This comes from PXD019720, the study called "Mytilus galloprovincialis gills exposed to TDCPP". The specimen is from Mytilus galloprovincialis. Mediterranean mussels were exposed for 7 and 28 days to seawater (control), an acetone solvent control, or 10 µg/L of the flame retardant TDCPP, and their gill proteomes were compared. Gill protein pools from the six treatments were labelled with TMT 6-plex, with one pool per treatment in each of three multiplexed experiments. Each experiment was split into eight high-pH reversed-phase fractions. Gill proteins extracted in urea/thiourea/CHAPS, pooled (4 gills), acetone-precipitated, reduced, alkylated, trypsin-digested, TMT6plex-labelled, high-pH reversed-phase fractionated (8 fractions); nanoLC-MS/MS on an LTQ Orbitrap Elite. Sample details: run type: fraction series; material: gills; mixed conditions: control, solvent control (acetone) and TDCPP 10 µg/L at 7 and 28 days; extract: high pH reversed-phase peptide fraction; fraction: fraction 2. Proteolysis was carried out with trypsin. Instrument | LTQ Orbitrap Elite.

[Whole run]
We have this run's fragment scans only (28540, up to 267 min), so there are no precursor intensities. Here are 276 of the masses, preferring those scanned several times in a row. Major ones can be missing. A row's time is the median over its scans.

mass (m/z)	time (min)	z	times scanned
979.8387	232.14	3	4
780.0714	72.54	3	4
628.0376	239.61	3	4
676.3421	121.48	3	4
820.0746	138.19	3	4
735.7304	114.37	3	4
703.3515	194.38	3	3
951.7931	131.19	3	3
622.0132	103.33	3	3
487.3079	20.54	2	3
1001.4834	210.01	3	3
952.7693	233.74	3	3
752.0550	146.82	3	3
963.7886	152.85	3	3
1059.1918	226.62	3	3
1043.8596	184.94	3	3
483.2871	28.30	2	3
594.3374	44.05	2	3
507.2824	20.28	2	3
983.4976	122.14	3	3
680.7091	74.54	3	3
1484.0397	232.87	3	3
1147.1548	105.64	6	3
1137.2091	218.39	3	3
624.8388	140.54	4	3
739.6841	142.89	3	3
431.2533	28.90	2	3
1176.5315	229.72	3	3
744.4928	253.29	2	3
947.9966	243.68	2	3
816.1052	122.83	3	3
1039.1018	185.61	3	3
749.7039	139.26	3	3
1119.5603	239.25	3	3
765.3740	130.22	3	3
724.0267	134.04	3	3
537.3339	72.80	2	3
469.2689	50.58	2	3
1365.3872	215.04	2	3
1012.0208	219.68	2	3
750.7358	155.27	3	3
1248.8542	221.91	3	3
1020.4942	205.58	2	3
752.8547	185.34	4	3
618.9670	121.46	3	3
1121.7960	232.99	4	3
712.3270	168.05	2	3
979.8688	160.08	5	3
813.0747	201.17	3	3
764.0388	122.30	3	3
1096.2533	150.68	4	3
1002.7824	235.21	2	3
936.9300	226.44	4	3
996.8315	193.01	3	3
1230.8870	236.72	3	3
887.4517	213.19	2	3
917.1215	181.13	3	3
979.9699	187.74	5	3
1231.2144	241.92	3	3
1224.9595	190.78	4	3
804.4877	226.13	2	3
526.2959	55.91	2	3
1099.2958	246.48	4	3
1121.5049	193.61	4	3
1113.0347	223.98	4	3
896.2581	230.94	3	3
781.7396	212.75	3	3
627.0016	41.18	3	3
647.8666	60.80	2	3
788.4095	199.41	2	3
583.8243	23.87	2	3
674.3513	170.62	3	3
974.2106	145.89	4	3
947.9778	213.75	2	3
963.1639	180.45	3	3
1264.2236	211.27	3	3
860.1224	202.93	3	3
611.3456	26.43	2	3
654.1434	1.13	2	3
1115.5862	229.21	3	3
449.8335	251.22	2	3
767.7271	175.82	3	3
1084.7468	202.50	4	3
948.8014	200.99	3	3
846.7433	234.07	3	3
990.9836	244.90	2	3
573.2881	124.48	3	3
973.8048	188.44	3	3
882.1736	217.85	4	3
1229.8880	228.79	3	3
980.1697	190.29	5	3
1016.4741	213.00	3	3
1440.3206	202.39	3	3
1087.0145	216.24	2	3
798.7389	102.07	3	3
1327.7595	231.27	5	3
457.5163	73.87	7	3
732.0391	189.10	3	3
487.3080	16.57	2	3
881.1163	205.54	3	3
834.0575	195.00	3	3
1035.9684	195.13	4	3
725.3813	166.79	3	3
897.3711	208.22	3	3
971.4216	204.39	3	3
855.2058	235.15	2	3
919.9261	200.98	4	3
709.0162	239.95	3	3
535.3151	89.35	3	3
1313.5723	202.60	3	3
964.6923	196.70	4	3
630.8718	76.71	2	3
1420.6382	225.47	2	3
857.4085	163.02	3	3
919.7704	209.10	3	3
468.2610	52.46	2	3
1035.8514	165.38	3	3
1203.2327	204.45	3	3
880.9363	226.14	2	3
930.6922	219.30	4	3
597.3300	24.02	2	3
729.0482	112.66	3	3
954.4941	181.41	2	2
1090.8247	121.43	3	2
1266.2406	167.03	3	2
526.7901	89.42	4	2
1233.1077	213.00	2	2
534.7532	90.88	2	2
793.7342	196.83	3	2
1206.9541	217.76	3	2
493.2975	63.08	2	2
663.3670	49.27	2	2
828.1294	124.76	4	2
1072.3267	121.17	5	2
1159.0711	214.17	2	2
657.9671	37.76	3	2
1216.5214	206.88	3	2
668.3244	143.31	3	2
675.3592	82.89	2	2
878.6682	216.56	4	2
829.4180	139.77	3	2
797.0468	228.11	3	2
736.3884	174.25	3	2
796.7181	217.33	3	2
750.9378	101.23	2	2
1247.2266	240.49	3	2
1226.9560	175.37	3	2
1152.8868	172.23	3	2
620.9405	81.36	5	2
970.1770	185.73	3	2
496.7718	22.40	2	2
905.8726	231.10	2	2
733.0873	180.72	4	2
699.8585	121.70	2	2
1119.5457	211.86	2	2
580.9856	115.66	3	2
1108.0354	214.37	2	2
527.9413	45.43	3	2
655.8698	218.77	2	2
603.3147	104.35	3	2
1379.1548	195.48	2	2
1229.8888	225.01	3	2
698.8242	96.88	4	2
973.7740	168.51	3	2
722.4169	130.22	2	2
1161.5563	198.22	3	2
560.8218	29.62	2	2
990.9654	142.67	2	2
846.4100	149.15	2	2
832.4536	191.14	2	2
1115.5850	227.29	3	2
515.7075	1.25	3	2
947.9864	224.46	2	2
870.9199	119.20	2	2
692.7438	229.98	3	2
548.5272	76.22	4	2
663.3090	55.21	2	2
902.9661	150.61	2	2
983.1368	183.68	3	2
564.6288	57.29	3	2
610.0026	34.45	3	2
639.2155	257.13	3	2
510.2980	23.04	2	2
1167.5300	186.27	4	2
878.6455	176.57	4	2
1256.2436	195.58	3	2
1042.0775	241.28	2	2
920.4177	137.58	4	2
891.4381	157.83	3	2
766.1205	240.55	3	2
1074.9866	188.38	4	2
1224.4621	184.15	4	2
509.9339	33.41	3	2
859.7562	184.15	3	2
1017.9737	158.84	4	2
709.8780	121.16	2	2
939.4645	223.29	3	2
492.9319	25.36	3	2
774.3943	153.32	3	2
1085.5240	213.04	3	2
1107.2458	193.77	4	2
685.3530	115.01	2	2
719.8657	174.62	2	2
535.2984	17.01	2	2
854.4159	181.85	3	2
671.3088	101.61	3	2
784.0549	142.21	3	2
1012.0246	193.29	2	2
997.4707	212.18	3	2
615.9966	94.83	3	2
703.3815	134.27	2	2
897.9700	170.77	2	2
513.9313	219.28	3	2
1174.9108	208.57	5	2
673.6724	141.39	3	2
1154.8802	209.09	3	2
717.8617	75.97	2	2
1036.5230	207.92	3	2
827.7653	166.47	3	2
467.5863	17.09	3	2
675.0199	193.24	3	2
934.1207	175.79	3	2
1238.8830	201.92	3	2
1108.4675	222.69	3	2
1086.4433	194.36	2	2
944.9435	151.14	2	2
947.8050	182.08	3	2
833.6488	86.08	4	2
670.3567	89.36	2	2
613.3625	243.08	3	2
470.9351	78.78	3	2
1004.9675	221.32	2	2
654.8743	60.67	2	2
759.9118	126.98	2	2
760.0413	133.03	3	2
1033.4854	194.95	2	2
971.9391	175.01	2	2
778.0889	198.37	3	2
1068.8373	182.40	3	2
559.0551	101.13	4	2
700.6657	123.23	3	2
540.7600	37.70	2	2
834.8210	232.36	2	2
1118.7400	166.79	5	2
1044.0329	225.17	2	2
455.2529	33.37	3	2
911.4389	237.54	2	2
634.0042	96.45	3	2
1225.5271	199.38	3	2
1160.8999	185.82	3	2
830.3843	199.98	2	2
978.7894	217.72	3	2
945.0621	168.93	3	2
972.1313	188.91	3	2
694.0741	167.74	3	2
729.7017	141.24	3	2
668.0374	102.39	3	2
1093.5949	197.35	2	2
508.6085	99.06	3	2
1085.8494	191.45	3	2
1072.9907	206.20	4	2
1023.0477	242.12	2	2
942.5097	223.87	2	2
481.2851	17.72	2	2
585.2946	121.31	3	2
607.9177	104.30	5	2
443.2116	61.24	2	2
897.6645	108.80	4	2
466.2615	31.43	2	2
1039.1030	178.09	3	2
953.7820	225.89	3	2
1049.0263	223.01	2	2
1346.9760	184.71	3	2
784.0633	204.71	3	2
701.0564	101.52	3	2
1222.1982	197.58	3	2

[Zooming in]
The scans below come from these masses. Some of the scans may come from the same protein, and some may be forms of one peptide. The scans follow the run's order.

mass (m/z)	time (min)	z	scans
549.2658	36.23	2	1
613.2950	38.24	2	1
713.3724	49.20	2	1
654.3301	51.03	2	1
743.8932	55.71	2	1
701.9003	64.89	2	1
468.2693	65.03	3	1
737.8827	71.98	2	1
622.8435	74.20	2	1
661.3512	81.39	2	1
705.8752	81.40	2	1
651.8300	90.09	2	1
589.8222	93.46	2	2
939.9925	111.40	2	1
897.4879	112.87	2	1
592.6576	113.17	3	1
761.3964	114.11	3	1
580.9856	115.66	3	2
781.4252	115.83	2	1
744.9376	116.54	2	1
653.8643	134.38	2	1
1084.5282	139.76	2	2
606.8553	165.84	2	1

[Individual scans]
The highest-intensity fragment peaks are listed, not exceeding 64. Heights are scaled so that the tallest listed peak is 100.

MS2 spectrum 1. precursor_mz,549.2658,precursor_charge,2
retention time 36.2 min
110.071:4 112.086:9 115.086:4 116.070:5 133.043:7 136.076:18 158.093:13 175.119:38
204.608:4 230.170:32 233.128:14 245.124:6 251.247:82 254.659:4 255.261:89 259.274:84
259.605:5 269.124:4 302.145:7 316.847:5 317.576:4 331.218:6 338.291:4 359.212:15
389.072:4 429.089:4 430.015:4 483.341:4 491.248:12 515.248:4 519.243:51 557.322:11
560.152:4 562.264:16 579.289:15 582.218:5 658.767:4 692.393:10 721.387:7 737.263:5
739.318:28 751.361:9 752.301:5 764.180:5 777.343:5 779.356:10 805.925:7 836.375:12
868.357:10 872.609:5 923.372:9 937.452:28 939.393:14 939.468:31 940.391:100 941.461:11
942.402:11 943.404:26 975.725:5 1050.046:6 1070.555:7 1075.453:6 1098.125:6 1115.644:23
Ranking:
1. [+229.1629]-EC[+57.0215]PYGSR | 70%
Peak annotations:
- imm. R-NH3, 112.086
- imm. C(cam), 133.043
- imm. Y, 136.076
- y1-NH3, 158.093
- y1, 175.119
- tag ion, 230.170
- y2-NH3, 245.124
- y3-NH3, 302.145
- a1, 331.218
- b1, 359.212
- a2, 491.248
- b2, 519.243
- y5-NH3, 562.264
- y5, 579.289
- y6, 739.318
- a4, 751.361
- b4, 779.356
- b5, 836.375

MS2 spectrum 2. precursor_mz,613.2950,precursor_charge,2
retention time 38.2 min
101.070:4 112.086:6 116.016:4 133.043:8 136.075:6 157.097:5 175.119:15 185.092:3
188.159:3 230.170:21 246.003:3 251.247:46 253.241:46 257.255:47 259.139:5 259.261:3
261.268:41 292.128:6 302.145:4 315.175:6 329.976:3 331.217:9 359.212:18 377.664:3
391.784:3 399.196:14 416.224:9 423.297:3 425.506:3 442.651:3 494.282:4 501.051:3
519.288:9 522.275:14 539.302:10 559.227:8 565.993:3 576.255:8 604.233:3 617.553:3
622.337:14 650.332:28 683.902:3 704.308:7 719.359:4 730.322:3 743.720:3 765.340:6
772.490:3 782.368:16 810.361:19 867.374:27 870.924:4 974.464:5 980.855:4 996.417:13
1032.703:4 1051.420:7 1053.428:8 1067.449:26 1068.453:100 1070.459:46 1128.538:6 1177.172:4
Ranking:
1. [+229.1629]-EYQC[+57.0215]PSGR | 80%
Peak annotations:
- imm. Q, 101.070
- imm. R-NH3, 112.086
- imm. C(cam), 133.043
- imm. Y, 136.075
- y1, 175.119
- tag ion, 230.170
- y3-NH3, 302.145
- a1, 331.217
- b1, 359.212
- y4-NH3, 399.196
- y4, 416.224
- a2, 494.282
- b2, 522.275
- y5-NH3, 559.227
- y5, 576.255
- a3, 622.337
- b3, 650.332
- y6, 704.308
- a4, 782.368
- b4, 810.361
- y7, 867.374

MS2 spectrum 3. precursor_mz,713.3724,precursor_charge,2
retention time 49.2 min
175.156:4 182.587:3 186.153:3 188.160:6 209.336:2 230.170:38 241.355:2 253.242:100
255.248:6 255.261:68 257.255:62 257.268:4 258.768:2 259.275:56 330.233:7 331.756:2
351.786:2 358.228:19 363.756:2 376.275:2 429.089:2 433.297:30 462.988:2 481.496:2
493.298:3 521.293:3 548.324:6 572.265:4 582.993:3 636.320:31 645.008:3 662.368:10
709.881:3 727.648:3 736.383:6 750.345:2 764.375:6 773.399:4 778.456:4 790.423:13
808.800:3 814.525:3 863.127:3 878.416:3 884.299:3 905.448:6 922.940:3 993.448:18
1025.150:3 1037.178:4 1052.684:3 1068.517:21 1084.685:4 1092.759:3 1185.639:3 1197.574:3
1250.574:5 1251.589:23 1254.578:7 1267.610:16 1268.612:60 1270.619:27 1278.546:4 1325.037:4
Ranking:
1. [+229.1629]-QYDQNDGK[+229.1629] | 99%
Peak annotations:
- tag ion, 230.170
- a1, 330.233
- b1, 358.228
- y1, 376.275
- y2, 433.297
- a2, 493.298
- b2, 521.293
- y3, 548.324
- b3, 636.320
- y4, 662.368
- a4, 736.383
- b4, 764.375
- y5-NH3, 773.399
- y5, 790.423
- b5, 878.416
- y6, 905.448
- b6, 993.448
- y7, 1068.517

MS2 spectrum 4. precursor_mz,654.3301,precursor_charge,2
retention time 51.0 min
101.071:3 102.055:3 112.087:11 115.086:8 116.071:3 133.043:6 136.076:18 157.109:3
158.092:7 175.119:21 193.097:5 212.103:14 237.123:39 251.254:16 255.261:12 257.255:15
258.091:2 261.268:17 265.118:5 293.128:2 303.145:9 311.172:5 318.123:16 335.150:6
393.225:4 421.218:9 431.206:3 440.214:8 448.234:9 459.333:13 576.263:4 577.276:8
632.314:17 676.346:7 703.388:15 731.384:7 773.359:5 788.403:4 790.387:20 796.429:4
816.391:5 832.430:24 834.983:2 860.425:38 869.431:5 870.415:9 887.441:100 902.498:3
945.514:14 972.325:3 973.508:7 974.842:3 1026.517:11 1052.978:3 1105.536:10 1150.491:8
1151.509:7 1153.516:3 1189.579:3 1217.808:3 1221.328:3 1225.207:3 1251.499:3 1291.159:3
Ranking:
1. TYRPNVELC[+57.0215]R | 99%
Peak annotations:
- imm. E, 102.055
- imm. R-NH3, 112.087
- imm. C(cam), 133.043
- imm. Y, 136.076
- y1-H2O, 157.109
- y1-NH3, 158.092
- y1, 175.119
- internal PN, 212.103
- a2, 237.123
- b2, 265.118
- internal PNV, 311.172
- y2-NH3, 318.123
- y2, 335.150
- a3, 393.225
- b3, 421.218
- y3-NH3, 431.206
- internal PNVE, 440.214
- y3, 448.234
- y4, 577.276
- b5, 632.314
- y5, 676.346
- a6, 703.388
- b6, 731.384
- y6-NH3, 773.359
- y6, 790.387
- a7, 832.430
- b7, 860.425
- y7-H2O, 869.431
- y7-NH3, 870.415
- y7, 887.441
- a8, 945.514
- b8, 973.508
- y8-NH3, 1026.517
- y9-NH3, 1189.579

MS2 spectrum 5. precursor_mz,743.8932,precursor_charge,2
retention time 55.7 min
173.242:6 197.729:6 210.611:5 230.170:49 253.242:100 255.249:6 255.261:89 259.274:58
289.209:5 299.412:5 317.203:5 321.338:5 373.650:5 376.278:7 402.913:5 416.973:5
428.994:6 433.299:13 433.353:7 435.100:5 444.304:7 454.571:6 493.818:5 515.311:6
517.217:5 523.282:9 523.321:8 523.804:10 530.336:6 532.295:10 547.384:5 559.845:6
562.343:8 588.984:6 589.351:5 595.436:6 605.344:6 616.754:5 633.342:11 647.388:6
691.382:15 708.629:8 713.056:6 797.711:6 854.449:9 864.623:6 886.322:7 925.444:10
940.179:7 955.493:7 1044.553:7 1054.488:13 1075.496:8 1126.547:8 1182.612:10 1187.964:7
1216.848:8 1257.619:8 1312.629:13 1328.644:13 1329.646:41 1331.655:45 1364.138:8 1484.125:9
Ranking:
1. [+229.1629]-STNTYEEGK[+229.1629] | 90%
Peak annotations:
- tag ion, 230.170
- a1, 289.209
- b1, 317.203
- y1, 376.278
- y2, 433.299
- b3, 532.295
- y3, 562.343
- a4, 605.344
- b4, 633.342
- y4, 691.382
- y5, 854.449
- b6, 925.444
- y6, 955.493
- b7, 1054.488

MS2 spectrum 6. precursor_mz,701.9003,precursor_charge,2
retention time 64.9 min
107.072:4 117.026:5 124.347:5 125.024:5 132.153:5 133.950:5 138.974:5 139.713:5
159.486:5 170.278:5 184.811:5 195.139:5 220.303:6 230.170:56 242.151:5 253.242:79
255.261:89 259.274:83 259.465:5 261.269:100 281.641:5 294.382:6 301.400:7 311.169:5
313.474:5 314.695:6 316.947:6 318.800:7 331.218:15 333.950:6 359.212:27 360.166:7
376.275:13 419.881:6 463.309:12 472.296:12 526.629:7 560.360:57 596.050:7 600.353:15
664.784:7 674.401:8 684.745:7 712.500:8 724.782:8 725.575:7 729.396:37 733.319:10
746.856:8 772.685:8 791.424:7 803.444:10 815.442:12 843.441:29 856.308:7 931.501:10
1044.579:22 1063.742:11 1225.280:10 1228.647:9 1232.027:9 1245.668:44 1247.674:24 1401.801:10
Ranking:
1. [+229.1629]-ELQENPSK[+229.1629] | 99%
Peak annotations:
- tag ion, 230.170
- a1, 331.218
- b1, 359.212
- y1, 376.275
- y2, 463.309
- b2, 472.296
- y3, 560.360
- b3, 600.353
- y4, 674.401
- b4, 729.396
- y5, 803.444
- a5, 815.442
- b5, 843.441
- y6, 931.501
- y7, 1044.579

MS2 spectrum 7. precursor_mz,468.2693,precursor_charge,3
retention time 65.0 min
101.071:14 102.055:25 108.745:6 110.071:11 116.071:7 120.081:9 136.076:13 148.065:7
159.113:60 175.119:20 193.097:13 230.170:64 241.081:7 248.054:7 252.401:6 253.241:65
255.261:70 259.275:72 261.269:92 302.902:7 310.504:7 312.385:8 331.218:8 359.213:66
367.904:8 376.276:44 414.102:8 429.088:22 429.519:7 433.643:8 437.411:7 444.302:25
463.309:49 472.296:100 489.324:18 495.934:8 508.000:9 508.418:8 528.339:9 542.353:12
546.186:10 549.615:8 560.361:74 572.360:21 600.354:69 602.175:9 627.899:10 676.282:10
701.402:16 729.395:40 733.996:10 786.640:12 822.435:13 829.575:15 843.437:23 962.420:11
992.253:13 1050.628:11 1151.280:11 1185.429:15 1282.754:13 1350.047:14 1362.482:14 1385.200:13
Same neutral mass as scan 6, at another charge and at about the same time. The peaks in common include that scan's b1, b2, b3, b4, b5, y1, y2 and y3.
Ranking:
1. [+229.1629]-ELQENPSK[+229.1629] | 99%
Peak annotations:
- imm. Q, 101.071
- imm. E, 102.055
- tag ion, 230.170
- a1, 331.218
- b1, 359.213
- y1, 376.276
- a2, 444.302
- y2, 463.309
- b2, 472.296
- y3-H2O, 542.353
- y3, 560.361
- a3, 572.360
- b3, 600.354
- a4, 701.402
- b4, 729.395
- b5, 843.437

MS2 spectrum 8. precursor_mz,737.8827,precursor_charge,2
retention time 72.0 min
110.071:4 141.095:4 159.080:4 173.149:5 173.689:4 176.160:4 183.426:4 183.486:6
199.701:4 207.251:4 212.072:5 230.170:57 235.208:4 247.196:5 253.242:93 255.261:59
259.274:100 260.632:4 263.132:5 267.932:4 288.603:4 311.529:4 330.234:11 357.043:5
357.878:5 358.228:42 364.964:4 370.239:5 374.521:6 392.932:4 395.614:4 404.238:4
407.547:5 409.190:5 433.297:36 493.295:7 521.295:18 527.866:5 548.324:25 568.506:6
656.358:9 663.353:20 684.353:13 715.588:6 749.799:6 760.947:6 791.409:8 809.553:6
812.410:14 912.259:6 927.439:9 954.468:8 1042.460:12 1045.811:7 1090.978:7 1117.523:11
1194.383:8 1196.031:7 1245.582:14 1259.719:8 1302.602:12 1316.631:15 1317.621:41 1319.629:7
Ranking:
1. [+229.1629]-QYYQN[+0.9840]DGK[+229.1629] | 99%
Peak annotations:
- tag ion, 230.170
- a1, 330.234
- b1, 358.228
- y2, 433.297
- a2, 493.295
- b2, 521.295
- y3, 548.324
- a3, 656.358
- y4, 663.353
- b3, 684.353
- y5, 791.409
- b4, 812.410
- b5, 927.439
- y6, 954.468
- b6, 1042.460
- y7, 1117.523

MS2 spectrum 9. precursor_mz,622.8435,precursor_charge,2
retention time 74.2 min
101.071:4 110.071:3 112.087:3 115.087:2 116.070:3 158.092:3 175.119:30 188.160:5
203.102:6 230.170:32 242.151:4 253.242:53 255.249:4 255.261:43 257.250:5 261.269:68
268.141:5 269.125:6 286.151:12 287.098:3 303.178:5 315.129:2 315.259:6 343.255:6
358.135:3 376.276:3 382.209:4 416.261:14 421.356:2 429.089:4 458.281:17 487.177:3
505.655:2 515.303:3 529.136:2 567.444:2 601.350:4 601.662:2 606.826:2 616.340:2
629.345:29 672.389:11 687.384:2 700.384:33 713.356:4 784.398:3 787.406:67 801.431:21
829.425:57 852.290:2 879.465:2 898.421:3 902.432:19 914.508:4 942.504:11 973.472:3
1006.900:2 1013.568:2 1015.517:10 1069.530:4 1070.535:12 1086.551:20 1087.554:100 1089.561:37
Ranking:
1. [+229.1629]-LDGNAELQR | 99%
Peak annotations:
- imm. Q, 101.071
- imm. R-NH3, 112.087
- y1-NH3, 158.092
- y1, 175.119
- tag ion, 230.170
- y2-NH3, 286.151
- internal DGN, 287.098
- y2, 303.178
- internal NAE, 315.129
- a1, 315.259
- b1, 343.255
- internal DGNA, 358.135
- y3, 416.261
- b2, 458.281
- b3, 515.303
- a4, 601.350
- y5, 616.340
- b4, 629.345
- a5, 672.389
- b5, 700.384
- y6-NH3, 713.356
- y7, 787.406
- a6, 801.431
- b6, 829.425
- y8, 902.432
- a7, 914.508
- b7, 942.504

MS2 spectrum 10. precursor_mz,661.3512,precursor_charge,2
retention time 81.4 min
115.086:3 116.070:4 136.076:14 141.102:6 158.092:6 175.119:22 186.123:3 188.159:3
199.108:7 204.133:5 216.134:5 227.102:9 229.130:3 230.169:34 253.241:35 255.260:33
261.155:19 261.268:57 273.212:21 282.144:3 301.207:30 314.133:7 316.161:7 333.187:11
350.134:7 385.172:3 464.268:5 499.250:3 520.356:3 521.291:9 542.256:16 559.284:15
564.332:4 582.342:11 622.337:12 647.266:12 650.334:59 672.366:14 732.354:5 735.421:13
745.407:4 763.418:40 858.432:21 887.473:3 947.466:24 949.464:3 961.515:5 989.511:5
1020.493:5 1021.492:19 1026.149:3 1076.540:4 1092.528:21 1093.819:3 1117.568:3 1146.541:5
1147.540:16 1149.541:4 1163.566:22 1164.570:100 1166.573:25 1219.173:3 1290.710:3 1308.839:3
Ranking:
1. [+229.1629]-AYGELPESAR | 99%
Peak annotations:
- imm. Y, 136.076
- y1-NH3, 158.092
- y1, 175.119
- y2-NH3, 229.130
- tag ion, 230.169
- a1, 273.212
- b1, 301.207
- internal PES, 314.133
- y3-NH3, 316.161
- y3, 333.187
- internal YGE, 350.134
- internal PESA, 385.172
- b2, 464.268
- b3, 521.291
- y5-NH3, 542.256
- y5, 559.284
- a4, 622.337
- b4, 650.334
- y6, 672.366
- a5, 735.421
- b5-H2O, 745.407
- b5, 763.418
- y8, 858.432
- a7, 961.515
- b7, 989.511
- y9, 1021.492
- b8, 1076.540

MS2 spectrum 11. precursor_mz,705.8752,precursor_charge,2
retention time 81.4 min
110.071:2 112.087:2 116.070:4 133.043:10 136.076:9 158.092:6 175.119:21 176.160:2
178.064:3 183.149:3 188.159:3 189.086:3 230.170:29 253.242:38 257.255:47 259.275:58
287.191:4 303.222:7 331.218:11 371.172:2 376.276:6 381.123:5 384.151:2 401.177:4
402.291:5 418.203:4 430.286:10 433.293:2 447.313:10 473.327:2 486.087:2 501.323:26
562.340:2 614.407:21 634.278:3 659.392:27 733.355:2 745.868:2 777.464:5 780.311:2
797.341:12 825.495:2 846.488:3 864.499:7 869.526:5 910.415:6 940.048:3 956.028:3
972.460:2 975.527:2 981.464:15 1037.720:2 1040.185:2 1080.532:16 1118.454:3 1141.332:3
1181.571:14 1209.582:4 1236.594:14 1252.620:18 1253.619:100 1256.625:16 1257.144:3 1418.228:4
Ranking:
1. [+229.1629]-TVAIYSEQDR | 99%
Peak annotations:
- imm. R-NH3, 112.087
- imm. Y, 136.076
- y1-NH3, 158.092
- y1, 175.119
- tag ion, 230.170
- a1, 303.222
- b1, 331.218
- y3-NH3, 401.177
- a2, 402.291
- y3, 418.203
- b2, 430.286
- a3, 473.327
- b3, 501.323
- b4, 614.407
- y5, 634.278
- b5, 777.464
- y6-NH3, 780.311
- y6, 797.341
- b6-H2O, 846.488
- b6, 864.499
- b7-H2O, 975.527
- y8, 981.464
- y9, 1080.532

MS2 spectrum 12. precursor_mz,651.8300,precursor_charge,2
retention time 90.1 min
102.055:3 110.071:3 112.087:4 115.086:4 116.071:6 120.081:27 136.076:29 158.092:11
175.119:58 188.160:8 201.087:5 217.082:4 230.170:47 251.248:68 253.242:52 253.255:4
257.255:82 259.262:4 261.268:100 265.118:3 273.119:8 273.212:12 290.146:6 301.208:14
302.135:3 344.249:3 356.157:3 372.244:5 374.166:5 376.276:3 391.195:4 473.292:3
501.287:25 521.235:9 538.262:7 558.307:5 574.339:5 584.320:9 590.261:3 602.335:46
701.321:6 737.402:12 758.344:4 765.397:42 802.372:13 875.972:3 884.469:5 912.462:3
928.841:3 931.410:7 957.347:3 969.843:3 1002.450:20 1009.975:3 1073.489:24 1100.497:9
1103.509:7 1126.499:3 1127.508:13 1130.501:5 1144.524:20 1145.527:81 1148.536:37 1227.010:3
Ranking:
1. [+229.1629]-AAETYFTDR | 99%
Peak annotations:
- imm. E, 102.055
- imm. R-NH3, 112.087
- imm. F, 120.081
- imm. Y, 136.076
- y1-NH3, 158.092
- y1, 175.119
- tag ion, 230.170
- y2-NH3, 273.119
- a1, 273.212
- y2, 290.146
- b1, 301.208
- internal AET, 302.135
- a2, 344.249
- b2, 372.244
- y3-NH3, 374.166
- y3, 391.195
- a3, 473.292
- b3, 501.287
- y4-NH3, 521.235
- y4, 538.262
- a4, 574.339
- b4-H2O, 584.320
- b4, 602.335
- y5, 701.321
- a5, 737.402
- b5, 765.397
- y6, 802.372
- a6, 884.469
- b6, 912.462
- y7, 931.410
- y8, 1002.450

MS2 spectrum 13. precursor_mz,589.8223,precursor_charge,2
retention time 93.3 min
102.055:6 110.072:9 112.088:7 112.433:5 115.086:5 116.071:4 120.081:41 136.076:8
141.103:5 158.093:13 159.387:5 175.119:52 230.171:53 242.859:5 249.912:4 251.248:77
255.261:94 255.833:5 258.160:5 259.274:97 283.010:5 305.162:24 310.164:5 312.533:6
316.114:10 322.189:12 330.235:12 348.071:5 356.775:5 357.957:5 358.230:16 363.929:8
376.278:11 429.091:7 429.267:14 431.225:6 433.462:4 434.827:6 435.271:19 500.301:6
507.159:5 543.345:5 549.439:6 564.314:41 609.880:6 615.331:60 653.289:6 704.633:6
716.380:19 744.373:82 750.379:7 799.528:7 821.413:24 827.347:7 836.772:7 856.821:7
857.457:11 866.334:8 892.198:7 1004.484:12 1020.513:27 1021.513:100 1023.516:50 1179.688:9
Ranking:
1. [+229.1629]-QAADEIFR | 99%
Peak annotations:
- imm. E, 102.055
- imm. R-NH3, 112.088
- imm. F, 120.081
- y1-NH3, 158.093
- y1, 175.119
- tag ion, 230.171
- y2-NH3, 305.162
- internal ADE, 316.114
- y2, 322.189
- a1, 330.235
- b1, 358.230
- b2, 429.267
- y3, 435.271
- b3, 500.301
- y4, 564.314
- b4, 615.331
- a5, 716.380
- b5, 744.373
- y6, 750.379
- y7, 821.413
- b6, 857.457

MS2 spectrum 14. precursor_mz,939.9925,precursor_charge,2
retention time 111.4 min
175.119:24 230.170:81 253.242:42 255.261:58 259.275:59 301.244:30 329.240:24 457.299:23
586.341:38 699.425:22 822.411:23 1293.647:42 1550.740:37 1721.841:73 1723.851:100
Ranking:
1. [+229.1629]-VQELQTENEYQLR | 99%
Peak annotations:
- y1, 175.119
- tag ion, 230.170
- a1, 301.244
- b1, 329.240
- b2, 457.299
- b3, 586.341
- b4, 699.425
- y6, 822.411
- y10, 1293.647
- y12, 1550.740

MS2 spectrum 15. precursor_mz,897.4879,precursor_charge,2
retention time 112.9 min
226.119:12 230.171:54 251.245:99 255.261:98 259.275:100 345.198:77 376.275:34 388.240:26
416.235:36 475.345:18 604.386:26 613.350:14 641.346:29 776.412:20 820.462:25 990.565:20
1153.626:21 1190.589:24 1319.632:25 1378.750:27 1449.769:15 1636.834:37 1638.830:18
Ranking:
1. [+229.1629]-DAPQYGLTDEVK[+229.1629] | 99%
Peak annotations:
- internal PQ, 226.119
- tag ion, 230.171
- b1, 345.198
- y1, 376.275
- a2, 388.240
- b2, 416.235
- y2, 475.345
- y3, 604.386
- a4, 613.350
- b4, 641.346
- y5, 820.462
- y7, 990.565
- y8, 1153.626
- b9, 1190.589
- b10, 1319.632
- y10, 1378.750
- y11, 1449.769

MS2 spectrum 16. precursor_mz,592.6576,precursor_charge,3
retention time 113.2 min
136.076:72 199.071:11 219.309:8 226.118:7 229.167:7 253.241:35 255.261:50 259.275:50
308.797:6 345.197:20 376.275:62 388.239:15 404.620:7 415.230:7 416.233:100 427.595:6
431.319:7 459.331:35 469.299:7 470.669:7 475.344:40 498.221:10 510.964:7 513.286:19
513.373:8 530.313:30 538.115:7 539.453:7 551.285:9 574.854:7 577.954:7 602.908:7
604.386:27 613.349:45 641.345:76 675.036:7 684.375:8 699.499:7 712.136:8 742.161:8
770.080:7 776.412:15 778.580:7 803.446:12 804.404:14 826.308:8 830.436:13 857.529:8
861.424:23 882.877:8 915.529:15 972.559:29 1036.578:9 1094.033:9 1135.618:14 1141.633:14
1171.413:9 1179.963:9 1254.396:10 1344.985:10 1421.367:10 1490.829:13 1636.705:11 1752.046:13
Ranking:
1. [+229.1629]-DAPQYGLTD[-18.0106]EVK[+229.1629] | 45%
2. [+229.1629]-DAPQYGLT[-18.0106]DEVK[+229.1629] | 40%
Peak annotations (best match):
- imm. Y, 136.076
- internal TD[-18.0106], 199.071
- internal PQ, 226.118
- b1, 345.197
- y1, 376.275
- a2, 388.239
- b2, 416.233
- y2, 475.344
- b3, 513.286
- y3, 604.386
- a4, 613.349
- b4, 641.345
- y4-NH3, 684.375
- a5, 776.412
- b5, 804.404
- b6, 861.424
- y6, 915.529
- y7, 972.559
- y8, 1135.618

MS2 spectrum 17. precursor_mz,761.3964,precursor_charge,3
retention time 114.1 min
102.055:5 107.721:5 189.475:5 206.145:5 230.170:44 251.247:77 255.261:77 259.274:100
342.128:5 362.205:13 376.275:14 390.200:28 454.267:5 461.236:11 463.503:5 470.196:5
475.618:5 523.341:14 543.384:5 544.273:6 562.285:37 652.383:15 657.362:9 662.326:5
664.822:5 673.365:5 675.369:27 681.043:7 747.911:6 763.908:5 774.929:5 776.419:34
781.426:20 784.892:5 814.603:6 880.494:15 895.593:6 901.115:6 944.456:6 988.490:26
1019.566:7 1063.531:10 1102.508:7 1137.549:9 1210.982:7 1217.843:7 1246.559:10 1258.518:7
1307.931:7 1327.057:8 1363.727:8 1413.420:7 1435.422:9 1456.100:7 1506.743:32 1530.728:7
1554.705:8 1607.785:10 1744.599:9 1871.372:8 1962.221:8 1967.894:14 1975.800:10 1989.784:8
Ranking:
1. [+229.1629]-C[+57.0215]ATITPDEERVEEFK[+229.1629] | 99%
Peak annotations:
- imm. E, 102.055
- tag ion, 230.170
- internal PDE, 342.128
- a1, 362.205
- y1, 376.275
- b1, 390.200
- b2, 461.236
- y2, 523.341
- b3-H2O, 544.273
- b3, 562.285
- y3, 652.383
- b4-H2O, 657.362
- b4, 675.369
- b5, 776.419
- y4, 781.426
- y5, 880.494
- b7, 988.490
- y6-NH3, 1019.566
- b9, 1246.559
- y10, 1506.743
- y11, 1607.785

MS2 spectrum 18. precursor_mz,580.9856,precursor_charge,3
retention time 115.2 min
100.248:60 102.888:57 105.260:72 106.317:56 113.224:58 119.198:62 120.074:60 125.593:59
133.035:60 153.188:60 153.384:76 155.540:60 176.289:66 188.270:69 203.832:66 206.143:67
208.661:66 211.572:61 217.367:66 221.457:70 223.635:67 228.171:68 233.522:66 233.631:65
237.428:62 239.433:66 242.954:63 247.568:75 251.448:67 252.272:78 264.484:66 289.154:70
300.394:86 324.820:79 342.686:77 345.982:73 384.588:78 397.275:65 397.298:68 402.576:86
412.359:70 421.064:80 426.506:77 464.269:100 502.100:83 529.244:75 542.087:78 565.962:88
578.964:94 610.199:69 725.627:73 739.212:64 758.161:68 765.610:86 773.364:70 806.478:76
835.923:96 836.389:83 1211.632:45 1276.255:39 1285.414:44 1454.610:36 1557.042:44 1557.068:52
Ranking:
1. [+229.1629]-AYEQDVTESLK[+229.1629] | 90%
Peak annotations:
- b2, 464.269
- y5, 806.478
- b5, 836.389

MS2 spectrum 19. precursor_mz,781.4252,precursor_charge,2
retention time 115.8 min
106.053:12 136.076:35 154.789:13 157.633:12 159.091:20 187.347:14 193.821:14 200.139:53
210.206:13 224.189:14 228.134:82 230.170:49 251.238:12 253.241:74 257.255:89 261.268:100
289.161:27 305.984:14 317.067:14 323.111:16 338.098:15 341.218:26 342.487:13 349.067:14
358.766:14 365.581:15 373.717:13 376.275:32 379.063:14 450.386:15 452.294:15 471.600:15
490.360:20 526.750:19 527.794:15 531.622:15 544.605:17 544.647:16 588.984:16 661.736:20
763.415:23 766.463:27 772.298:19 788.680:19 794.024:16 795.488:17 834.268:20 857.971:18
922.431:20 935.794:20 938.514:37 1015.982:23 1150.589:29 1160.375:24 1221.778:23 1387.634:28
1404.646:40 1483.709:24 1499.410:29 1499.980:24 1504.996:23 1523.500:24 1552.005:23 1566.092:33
Ranking: unknown

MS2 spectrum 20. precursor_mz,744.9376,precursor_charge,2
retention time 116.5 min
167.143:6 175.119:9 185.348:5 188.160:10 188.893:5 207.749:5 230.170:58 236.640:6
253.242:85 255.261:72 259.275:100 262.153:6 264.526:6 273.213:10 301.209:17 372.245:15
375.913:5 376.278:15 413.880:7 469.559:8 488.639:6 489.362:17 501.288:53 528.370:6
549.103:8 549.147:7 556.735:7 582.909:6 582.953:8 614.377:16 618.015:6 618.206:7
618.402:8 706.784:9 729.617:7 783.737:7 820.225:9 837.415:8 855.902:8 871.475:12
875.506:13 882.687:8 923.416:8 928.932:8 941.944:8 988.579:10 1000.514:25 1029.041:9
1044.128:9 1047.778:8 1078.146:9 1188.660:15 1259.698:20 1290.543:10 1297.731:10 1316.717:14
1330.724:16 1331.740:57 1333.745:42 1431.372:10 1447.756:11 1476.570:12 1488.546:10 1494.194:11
Ranking:
1. [+229.1629]-AAEIEQELK[+229.1629] | 99%
Peak annotations:
- tag ion, 230.170
- a1, 273.213
- b1, 301.209
- b2, 372.245
- y1, 376.278
- y2, 489.362
- b3, 501.288
- b4, 614.377
- y3, 618.402
- b6, 871.475
- y5, 875.506
- y6, 988.579
- b7, 1000.514
- y8, 1188.660

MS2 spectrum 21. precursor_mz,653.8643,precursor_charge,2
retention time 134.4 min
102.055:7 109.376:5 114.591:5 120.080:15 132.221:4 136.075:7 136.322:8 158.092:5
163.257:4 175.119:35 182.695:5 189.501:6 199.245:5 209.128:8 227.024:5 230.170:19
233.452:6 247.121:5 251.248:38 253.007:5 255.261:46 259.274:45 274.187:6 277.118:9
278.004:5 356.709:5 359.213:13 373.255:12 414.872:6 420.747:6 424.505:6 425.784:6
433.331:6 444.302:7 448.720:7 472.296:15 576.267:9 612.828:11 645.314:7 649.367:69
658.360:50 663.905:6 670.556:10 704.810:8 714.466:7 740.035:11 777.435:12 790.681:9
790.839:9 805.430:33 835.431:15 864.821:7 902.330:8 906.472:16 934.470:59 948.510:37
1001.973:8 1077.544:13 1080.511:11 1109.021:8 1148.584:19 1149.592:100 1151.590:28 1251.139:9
Ranking:
1. [+229.1629]-ELADFEVVR | 99%
Peak annotations:
- imm. E, 102.055
- imm. F, 120.080
- y1-NH3, 158.092
- y1, 175.119
- tag ion, 230.170
- y2, 274.187
- b1, 359.213
- y3, 373.255
- a2, 444.302
- b2, 472.296
- y5, 649.367
- b4, 658.360
- a5, 777.435
- b5, 805.430
- y7, 835.431
- a6, 906.472
- b6, 934.470
- y8, 948.510

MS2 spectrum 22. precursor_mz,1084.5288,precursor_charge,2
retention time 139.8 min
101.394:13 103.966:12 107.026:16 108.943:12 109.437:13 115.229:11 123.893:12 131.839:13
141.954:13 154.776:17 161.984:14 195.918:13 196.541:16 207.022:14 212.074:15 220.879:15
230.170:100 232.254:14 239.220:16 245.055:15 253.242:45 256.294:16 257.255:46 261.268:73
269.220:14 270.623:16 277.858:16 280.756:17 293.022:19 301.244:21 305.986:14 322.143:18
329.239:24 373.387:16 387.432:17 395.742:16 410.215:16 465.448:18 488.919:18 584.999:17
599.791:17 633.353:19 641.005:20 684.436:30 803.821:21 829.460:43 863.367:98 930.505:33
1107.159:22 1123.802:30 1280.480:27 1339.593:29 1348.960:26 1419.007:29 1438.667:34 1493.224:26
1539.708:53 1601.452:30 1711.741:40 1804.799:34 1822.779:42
Ranking:
1. [+229.1629]-VQGDTVTLFDNC[+57.0215]EEVGR | 90%
Peak annotations:
- tag ion, 230.170
- a1, 301.244
- b1, 329.239
- b6, 829.460
- y7, 863.367
- b7, 930.505
- y11, 1339.593
- y12, 1438.667
- y13, 1539.708
- y16-NH3, 1822.779

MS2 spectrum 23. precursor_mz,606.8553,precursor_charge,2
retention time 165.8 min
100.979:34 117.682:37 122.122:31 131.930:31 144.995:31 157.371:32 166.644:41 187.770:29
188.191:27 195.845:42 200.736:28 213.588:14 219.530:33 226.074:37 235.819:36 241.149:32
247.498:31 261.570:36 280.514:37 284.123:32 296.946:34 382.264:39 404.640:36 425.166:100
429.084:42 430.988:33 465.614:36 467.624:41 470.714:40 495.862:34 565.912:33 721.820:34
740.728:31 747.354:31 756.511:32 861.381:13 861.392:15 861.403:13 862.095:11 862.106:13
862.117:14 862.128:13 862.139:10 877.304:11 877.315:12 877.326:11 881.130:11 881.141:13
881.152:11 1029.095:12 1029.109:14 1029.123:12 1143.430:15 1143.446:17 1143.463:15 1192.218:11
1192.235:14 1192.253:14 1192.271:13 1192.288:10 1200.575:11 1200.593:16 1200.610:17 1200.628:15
Ranking: no reliable match

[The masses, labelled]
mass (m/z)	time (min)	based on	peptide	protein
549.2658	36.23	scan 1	[+229.1629]-EC[+57.0215]PYGSR (uncertain)	Uncharacterized protein (A0A8B6BZF5), if the peptide is right
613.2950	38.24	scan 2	[+229.1629]-EYQC[+57.0215]PSGR (uncertain)	Uncharacterized protein (A0A8B6BZF5), if the peptide is right
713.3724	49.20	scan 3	[+229.1629]-QYDQNDGK[+229.1629]	a variant or close relative of Chitin-binding type-4 domain-containing protein (A0A8B6E4C4)
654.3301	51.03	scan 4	TYRPNVELC[+57.0215]R	Tektin (A0A8B6CY60)
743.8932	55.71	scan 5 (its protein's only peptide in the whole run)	[+229.1629]-STNTYEEGK[+229.1629]	Lipocalin/cytosolic fatty-acid binding domain-containing protein (A0A8B6DQX4) (rests on one peptide)
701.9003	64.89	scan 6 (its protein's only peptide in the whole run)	[+229.1629]-ELQENPSK[+229.1629]	Protein dpy-30 homolog (A0A8B6BZA3) (rests on one peptide)
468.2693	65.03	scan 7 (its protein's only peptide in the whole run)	[+229.1629]-ELQENPSK[+229.1629]	Protein dpy-30 homolog (A0A8B6BZA3) (rests on one peptide)
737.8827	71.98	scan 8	[+229.1629]-QYYQN[+0.9840]DGK[+229.1629]	Chitin-binding type-4 domain-containing protein (A0A8B6E4C4)
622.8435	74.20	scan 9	[+229.1629]-LDGNAELQR	Isocitrate dehydrogenase [NADP] (I1VYX3)
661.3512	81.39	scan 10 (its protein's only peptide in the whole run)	[+229.1629]-AYGELPESAR	Eukaryotic translation initiation factor 4C (A0A8B6ERN5) (rests on one peptide)
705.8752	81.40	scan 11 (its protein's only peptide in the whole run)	[+229.1629]-TVAIYSEQDR	Pyruvate carboxylase (A0A8B6G4A3) (rests on one peptide)
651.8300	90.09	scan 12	[+229.1629]-AAETYFTDR	Collagen, type XVIII, alpha (A0A8B6F7Q1)
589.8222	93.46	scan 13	[+229.1629]-QAADEIFR	Trichohyalin-plectin-homology domain-containing protein (A0A8B6CA14)
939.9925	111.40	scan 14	[+229.1629]-VQELQTENEYQLR	EML-like second beta-propeller domain-containing protein (A0A8B6GWZ7)
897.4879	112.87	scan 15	[+229.1629]-DAPQYGLTDEVK[+229.1629]	Tektin (A0A8B6CY60)
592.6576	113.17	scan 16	[+229.1629]-DAPQYGLTD[-18.0106]EVK[+229.1629] (site uncertain)	Tektin (A0A8B6CY60)
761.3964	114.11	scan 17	[+229.1629]-C[+57.0215]ATITPDEERVEEFK[+229.1629]	Isocitrate dehydrogenase [NADP] (I1VYX3)
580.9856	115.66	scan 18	[+229.1629]-AYEQDVTESLK[+229.1629]	EF-hand domain-containing protein (A0A8B6GHU1)
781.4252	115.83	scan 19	unlabelled	-
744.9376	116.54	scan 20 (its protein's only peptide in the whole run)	[+229.1629]-AAEIEQELK[+229.1629]	alanine transaminase (A0A8B6CBI6) (rests on one peptide)
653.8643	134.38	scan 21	[+229.1629]-ELADFEVVR	EML-like second beta-propeller domain-containing protein (A0A8B6GWZ7)
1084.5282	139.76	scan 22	[+229.1629]-VQGDTVTLFDNC[+57.0215]EEVGR	Collagen, type XVIII, alpha (A0A8B6F7Q1)
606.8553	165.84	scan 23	unlabelled	-

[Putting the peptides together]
- Scans 3 and 8: 2 peptides of Chitin-binding type-4 domain-containing protein (MGAL_10B015000, A0A8B6E4C4) or of its close relatives.
- Scans 4, 15 and 16: 2 peptides of Tektin (MGAL_10B039022, A0A8B6CY60). These scans cover residues 321-342 of its 422 residues.
- Scans 9 and 17: 2 peptides of Isocitrate dehydrogenase [NADP] (MGAL_10B004483, I1VYX3). These scans cover residues 111-125 and 383-391 of its 448 residues.
- Scans 12 and 22: 2 peptides of Collagen, type XVIII, alpha (MGAL_10B039461, A0A8B6F7Q1). These scans cover residues 200-208 and 294-310 of its 1499 residues.
- Scans 14 and 21: 2 peptides of EML-like second beta-propeller domain-containing protein (MGAL_10B092170B, A0A8B6GWZ7). These scans cover residues 611-619 and 744-756 of its 1274 residues.